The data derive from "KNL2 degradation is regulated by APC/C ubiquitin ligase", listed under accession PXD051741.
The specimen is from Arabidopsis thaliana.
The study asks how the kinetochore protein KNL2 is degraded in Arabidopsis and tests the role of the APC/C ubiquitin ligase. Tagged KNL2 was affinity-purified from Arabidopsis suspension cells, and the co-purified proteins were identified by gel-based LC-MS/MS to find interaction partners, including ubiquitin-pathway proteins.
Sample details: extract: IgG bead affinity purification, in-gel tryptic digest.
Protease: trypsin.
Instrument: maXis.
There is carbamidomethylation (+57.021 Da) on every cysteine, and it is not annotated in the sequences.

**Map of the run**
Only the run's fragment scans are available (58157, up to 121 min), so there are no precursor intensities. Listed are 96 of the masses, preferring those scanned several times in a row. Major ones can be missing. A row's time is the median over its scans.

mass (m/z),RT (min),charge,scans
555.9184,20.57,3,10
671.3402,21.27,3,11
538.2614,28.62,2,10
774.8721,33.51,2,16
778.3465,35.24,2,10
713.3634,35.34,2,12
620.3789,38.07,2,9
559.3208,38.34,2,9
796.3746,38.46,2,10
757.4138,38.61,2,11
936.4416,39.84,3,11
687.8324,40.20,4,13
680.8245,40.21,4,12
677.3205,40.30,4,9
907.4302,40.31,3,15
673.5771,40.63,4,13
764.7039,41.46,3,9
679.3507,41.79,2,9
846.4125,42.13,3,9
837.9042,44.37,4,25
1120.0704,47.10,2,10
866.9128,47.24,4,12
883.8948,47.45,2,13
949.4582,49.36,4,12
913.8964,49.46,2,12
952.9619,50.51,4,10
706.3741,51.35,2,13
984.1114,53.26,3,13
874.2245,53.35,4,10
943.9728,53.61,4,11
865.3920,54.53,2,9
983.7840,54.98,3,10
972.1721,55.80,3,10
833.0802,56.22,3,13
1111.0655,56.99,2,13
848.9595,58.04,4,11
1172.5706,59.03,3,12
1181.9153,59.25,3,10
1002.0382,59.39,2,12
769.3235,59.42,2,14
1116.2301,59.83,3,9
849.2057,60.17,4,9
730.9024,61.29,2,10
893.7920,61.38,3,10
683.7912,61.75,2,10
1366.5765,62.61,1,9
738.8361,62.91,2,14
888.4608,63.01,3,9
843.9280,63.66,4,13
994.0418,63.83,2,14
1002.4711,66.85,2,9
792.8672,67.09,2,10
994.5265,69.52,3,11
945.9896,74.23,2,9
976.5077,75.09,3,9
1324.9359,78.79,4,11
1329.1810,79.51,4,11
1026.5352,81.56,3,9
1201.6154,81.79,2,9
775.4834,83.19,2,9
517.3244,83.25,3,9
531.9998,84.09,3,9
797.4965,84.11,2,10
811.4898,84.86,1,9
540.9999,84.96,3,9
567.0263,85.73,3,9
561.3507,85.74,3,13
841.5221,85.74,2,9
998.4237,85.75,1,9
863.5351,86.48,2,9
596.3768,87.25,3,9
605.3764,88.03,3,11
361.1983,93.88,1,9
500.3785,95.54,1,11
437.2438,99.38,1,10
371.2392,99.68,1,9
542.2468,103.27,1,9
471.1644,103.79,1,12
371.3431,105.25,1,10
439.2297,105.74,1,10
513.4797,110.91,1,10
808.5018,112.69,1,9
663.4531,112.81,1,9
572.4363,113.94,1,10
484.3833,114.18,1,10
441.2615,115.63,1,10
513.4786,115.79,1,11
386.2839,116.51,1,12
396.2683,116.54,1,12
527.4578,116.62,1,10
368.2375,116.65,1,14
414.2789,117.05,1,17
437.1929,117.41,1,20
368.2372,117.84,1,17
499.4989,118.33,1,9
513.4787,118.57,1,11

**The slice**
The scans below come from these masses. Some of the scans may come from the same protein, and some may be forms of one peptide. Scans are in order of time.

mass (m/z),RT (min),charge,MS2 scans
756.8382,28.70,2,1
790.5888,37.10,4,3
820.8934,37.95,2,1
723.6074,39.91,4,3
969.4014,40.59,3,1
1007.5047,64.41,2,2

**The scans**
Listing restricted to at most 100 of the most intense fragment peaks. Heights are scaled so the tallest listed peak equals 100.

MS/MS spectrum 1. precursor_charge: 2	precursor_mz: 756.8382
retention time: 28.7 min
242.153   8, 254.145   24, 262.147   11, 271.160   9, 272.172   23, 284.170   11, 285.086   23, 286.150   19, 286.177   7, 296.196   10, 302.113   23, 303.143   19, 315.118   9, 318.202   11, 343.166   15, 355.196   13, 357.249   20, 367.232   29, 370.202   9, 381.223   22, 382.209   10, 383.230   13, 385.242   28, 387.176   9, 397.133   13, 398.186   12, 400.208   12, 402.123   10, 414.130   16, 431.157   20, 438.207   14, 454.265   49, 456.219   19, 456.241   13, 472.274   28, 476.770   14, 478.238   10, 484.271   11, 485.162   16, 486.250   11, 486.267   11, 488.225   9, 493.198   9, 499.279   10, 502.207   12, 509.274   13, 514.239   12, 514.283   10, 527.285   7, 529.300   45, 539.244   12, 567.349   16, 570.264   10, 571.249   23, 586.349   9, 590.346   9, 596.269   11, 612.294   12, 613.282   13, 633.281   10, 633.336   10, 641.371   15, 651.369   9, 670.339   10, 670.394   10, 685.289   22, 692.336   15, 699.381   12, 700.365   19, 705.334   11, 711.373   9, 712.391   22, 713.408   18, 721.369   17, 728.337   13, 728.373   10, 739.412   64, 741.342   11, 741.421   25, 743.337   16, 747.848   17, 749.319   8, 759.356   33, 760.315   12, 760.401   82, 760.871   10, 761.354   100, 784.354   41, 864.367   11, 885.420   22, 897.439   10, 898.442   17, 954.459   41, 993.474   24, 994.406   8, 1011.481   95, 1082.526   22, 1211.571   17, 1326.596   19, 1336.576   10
Plausible peptides:
#1 WDEAGGLVNDGDHK	near certain
Annotation: {"284.17": "y2+", "456.22": "y4+", "571.25": "y5+", "685.29": "y6+", "784.35": "y7+", "897.44": "y8+", "954.46": "y9+", "1011.48": "y10+", "1082.53": "y11+", "1211.57": "y12+", "1326.60": "y13+", "302.11": "b2+", "431.16": "b3+", "438.21": "y4-H2O+", "993.47": "y10-H2O+", "747.85": "parent-H2O++", "402.12": "NDGD internal"}

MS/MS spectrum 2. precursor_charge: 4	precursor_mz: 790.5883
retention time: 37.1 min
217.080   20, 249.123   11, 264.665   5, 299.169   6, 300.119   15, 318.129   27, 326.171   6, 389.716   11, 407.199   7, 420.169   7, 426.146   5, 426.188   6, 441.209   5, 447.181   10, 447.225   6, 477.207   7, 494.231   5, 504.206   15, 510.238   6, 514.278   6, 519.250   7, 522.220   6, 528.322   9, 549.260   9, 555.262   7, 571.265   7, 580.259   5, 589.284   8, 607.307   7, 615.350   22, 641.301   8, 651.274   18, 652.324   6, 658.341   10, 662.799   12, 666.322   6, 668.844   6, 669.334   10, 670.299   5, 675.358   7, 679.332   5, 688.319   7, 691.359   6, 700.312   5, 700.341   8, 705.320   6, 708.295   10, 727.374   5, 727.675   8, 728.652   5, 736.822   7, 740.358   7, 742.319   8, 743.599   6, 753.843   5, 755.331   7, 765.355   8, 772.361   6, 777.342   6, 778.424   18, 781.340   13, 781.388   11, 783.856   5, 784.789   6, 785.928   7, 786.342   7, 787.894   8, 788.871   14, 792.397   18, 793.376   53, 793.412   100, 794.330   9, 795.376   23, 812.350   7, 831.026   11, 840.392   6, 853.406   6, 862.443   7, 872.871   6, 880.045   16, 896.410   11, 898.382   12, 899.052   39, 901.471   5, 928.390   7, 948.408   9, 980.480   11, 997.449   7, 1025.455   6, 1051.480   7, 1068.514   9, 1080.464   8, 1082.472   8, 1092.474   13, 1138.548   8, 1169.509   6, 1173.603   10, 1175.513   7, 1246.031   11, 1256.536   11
Plausible peptides:
#1 SETFGFGSYGEDSRDEAGEASSDYSGAKPR	very likely
Annotation: {"528.32": "y5+", "264.67": "y5++", "615.35": "y6+", "778.42": "y7+", "389.72": "y7++", "447.23": "y8++", "980.48": "y9+", "1138.55": "y11+", "662.80": "y13++", "1092.47": "y21++", "728.65": "y21+++", "1246.03": "y24++", "831.03": "y24+++", "880.05": "y25+++", "899.05": "y26+++", "217.08": "b2+", "318.13": "b3+", "522.22": "b5+", "753.84": "y15-H2O++", "300.12": "b3-H2O+", "447.18": "b4-H2O+", "504.21": "b5-H2O+", "651.27": "b6-H2O+", "708.30": "b7-H2O+", "786.34": "parent-NH3++++"}

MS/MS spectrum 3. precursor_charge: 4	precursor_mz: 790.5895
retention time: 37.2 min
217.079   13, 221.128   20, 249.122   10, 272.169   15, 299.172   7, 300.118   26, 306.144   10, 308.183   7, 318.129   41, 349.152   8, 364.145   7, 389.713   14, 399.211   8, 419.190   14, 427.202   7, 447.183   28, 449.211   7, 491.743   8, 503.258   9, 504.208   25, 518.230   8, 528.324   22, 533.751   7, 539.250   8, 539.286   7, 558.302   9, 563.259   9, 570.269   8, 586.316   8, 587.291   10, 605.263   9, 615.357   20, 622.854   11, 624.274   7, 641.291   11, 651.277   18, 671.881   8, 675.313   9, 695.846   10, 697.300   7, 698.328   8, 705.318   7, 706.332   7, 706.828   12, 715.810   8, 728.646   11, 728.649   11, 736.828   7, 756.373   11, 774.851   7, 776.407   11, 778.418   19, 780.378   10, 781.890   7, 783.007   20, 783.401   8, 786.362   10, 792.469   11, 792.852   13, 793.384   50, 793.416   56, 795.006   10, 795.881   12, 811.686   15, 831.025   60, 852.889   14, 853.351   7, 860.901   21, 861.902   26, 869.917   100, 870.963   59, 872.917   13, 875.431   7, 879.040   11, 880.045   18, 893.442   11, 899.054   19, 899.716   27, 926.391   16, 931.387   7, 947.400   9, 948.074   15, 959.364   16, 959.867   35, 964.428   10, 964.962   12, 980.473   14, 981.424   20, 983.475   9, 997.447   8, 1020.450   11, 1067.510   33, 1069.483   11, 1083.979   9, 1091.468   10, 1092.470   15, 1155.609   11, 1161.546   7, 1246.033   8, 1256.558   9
Same precursor as scan 2 and at about the same time. Recurring here: that scan's y7++, y9+, y21++, y21+++, y24++, y24+++, y25+++ and y26+++.
Plausible peptides:
#1 SETFGFGSYGEDSRDEAGEASSDYSGAKPR	near certain
Annotation: {"272.17": "y2+", "528.32": "y5+", "615.36": "y6+", "308.18": "y6++", "778.42": "y7+", "389.71": "y7++", "893.44": "y8+", "980.47": "y9+", "1067.51": "y10+", "698.33": "y14++", "1092.47": "y21++", "728.65": "y21+++", "783.01": "y22+++", "1246.03": "y24++", "831.03": "y24+++", "880.05": "y25+++", "899.05": "y26+++", "948.07": "y27+++", "217.08": "b2+", "318.13": "b3+", "299.17": "y6-H2O++", "875.43": "y8-H2O+", "300.12": "b3-H2O+", "447.18": "b4-H2O+", "504.21": "b5-H2O+", "651.28": "b6-H2O+", "306.14": "TFG internal", "349.15": "GFGS internal"}

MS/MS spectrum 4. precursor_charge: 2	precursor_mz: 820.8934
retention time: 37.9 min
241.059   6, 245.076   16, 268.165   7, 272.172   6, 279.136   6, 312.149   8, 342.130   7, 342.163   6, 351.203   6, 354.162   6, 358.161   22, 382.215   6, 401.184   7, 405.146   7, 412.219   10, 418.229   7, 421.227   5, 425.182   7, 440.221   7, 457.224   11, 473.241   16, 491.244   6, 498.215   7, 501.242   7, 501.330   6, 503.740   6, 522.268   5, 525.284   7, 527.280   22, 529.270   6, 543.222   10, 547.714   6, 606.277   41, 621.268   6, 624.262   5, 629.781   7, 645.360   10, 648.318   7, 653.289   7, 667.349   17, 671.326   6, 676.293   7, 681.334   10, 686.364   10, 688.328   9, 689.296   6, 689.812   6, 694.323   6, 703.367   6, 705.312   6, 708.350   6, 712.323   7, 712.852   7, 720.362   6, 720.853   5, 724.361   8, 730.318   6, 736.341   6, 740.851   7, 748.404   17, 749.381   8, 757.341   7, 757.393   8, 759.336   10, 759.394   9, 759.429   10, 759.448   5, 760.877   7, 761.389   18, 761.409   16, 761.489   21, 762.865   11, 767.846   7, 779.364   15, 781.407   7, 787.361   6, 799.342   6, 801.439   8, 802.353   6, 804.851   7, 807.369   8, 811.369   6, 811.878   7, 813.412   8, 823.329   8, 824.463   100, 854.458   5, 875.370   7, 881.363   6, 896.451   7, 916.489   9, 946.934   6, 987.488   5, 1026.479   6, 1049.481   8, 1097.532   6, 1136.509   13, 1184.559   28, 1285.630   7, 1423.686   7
Plausible peptides:
#1 DEIVSNSASAPM(+15.99)YLK	very likely
Annotation: {"667.35": "y5+", "896.45": "y8+", "1097.53": "y10+", "1184.56": "y11+", "245.08": "b2+", "358.16": "b3+", "457.22": "b4+", "440.22": "y8-NH3++", "799.34": "b8-NH3+", "811.88": "parent-H2O++"}

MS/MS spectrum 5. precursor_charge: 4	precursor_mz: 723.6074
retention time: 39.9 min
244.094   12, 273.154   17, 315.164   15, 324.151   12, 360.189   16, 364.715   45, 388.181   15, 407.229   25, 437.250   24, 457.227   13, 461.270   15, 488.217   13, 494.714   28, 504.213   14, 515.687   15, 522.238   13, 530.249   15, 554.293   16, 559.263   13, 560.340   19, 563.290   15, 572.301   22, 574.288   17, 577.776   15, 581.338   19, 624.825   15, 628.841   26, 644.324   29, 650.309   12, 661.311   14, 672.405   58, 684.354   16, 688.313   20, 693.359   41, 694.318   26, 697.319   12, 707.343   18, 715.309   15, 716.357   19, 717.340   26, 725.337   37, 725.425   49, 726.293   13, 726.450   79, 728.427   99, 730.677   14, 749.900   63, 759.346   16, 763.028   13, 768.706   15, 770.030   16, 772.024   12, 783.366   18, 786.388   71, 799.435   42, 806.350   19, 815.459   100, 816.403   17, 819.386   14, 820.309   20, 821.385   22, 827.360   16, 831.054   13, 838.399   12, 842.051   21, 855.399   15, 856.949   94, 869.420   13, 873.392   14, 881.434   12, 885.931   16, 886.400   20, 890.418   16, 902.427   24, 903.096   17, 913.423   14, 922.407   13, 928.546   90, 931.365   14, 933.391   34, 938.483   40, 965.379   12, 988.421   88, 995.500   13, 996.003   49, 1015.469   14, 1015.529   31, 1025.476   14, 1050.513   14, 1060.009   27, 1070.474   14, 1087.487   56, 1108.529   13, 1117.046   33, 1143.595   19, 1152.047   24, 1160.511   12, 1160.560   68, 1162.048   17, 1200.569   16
Plausible peptides:
#1 ALSSGGVSNENYDVIEIQTKPHDYVR	near certain
Annotation: {"437.25": "y3+", "786.39": "y6+", "1015.53": "y8+", "1143.60": "y9+", "628.84": "y10++", "693.36": "y11++", "749.90": "y12++", "799.44": "y13++", "856.95": "y14++", "938.48": "y15++", "995.50": "y16++", "1117.05": "y18++", "1160.56": "y19++", "903.10": "y24+++", "572.30": "b7+", "902.43": "b10+", "563.29": "y9-H2O++", "684.35": "y11-H2O++", "1108.53": "y18-NH3++", "1152.05": "y19-NH3++", "554.29": "b7-H2O+", "1162.05": "b22-NH3++", "457.23": "DVIE internal"}

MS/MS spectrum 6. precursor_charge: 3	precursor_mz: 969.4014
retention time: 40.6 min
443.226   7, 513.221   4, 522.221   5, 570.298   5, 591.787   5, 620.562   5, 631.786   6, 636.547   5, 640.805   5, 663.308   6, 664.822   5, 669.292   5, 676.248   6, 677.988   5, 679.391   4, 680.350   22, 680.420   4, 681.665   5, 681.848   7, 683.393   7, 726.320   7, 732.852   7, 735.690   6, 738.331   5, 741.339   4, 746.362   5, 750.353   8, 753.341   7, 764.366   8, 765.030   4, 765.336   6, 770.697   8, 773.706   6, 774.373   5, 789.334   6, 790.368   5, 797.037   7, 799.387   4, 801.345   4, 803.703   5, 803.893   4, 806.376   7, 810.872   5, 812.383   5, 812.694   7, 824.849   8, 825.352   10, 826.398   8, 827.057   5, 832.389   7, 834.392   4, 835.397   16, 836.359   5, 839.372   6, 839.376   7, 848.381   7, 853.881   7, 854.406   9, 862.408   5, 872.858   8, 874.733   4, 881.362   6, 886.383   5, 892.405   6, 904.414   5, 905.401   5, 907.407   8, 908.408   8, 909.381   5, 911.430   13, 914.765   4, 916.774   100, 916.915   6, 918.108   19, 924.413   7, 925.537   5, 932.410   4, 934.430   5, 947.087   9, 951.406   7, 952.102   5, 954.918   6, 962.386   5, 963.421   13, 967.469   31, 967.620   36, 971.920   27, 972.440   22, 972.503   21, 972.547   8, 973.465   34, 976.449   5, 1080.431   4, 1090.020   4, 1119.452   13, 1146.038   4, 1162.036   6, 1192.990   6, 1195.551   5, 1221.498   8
Plausible peptides:
#1 SETFGFGSYGEDSRDEAGEASSDYSGAK	toss-up
Annotation: {"872.86": "y17++", "1119.45": "y22++", "1192.99": "y23++", "1221.50": "y24++", "522.22": "b5+", "669.29": "b6+", "726.32": "b7+", "909.38": "b17-H2O++"}

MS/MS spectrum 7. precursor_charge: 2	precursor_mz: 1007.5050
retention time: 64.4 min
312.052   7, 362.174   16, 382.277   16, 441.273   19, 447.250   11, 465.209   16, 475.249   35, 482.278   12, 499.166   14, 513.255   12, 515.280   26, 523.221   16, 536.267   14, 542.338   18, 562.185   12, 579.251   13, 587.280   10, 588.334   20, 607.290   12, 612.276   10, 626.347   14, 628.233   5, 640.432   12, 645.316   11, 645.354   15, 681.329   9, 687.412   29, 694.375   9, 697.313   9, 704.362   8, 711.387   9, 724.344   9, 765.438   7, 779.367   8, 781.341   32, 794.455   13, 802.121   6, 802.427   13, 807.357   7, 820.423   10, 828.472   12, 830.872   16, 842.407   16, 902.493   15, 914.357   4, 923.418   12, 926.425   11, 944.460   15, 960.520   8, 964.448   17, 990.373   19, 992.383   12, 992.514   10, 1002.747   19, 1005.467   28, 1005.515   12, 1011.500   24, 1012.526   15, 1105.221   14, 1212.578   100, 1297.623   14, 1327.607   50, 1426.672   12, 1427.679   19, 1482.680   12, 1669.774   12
Plausible peptides:
#1 FDVILVDPPWEEYVHR	very likely
Annotation: {"1212.58": "y9+", "1327.61": "y10+", "1426.67": "y11+", "362.17": "b3+", "475.25": "b4+", "588.33": "b5+", "687.41": "b6+", "802.43": "b7+", "441.27": "DVIL internal", "1427.68": "y11+ 13C"}

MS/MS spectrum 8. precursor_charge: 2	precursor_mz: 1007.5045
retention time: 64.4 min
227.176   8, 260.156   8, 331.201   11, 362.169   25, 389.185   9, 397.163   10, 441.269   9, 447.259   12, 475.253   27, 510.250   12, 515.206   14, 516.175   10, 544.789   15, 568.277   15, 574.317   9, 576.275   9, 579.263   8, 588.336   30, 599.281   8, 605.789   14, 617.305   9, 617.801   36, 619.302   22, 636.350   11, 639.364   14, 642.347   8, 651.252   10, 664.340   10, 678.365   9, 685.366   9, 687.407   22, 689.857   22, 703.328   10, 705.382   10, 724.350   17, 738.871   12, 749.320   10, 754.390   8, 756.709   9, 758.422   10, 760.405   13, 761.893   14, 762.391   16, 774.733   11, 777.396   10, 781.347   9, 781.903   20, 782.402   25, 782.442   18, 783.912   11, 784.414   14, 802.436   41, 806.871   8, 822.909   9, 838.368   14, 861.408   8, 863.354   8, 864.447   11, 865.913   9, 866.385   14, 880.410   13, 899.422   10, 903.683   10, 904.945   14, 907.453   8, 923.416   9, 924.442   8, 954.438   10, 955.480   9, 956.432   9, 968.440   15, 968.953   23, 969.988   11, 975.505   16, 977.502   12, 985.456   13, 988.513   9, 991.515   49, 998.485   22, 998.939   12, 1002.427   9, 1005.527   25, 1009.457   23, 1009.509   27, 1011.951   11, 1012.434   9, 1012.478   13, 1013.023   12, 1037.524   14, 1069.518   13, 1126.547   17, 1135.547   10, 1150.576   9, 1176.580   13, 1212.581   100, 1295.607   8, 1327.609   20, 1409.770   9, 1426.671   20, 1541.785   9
Same precursor as scan 7 and at about the same time. Shared peaks include that scan's b3+, b4+, b5+, b6+, b7+, y9+, y10+ and y11+.
Plausible peptides:
#1 FDVILVDPPWEEYVHR	very likely
Annotation: {"574.32": "y4+", "1212.58": "y9+", "1327.61": "y10+", "1426.67": "y11+", "362.17": "b3+", "475.25": "b4+", "588.34": "b5+", "687.41": "b6+", "802.44": "b7+", "784.41": "b7-H2O+", "447.26": "a4+", "998.49": "parent-H2O++", "441.27": "DVIL internal"}

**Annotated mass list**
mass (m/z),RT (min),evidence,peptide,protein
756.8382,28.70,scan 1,WDEAGGLVNDGDHK,MTB
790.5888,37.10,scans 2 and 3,SETFGFGSYGEDSRDEAGEASSDYSGAKPR,a variant or close relative of MTB
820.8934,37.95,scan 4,DEIVSNSASAPM(+15.99)YLK,MTB
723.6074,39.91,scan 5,ALSSGGVSNENYDVIEIQTKPHDYVR,MTB
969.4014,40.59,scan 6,SETFGFGSYGEDSRDEAGEASSDYSGAK (uncertain),"MTB, if the peptide is right"
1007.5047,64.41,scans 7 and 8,FDVILVDPPWEEYVHR,MTB

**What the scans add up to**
- Scans 1, 2, 3, 4, 5, 7 and 8: 5 peptides of N6-adenosine-methyltransferase non-catalytic subunit MTB (MTB, Q94AI4) or of its close relatives. Scan 6 may belong here too.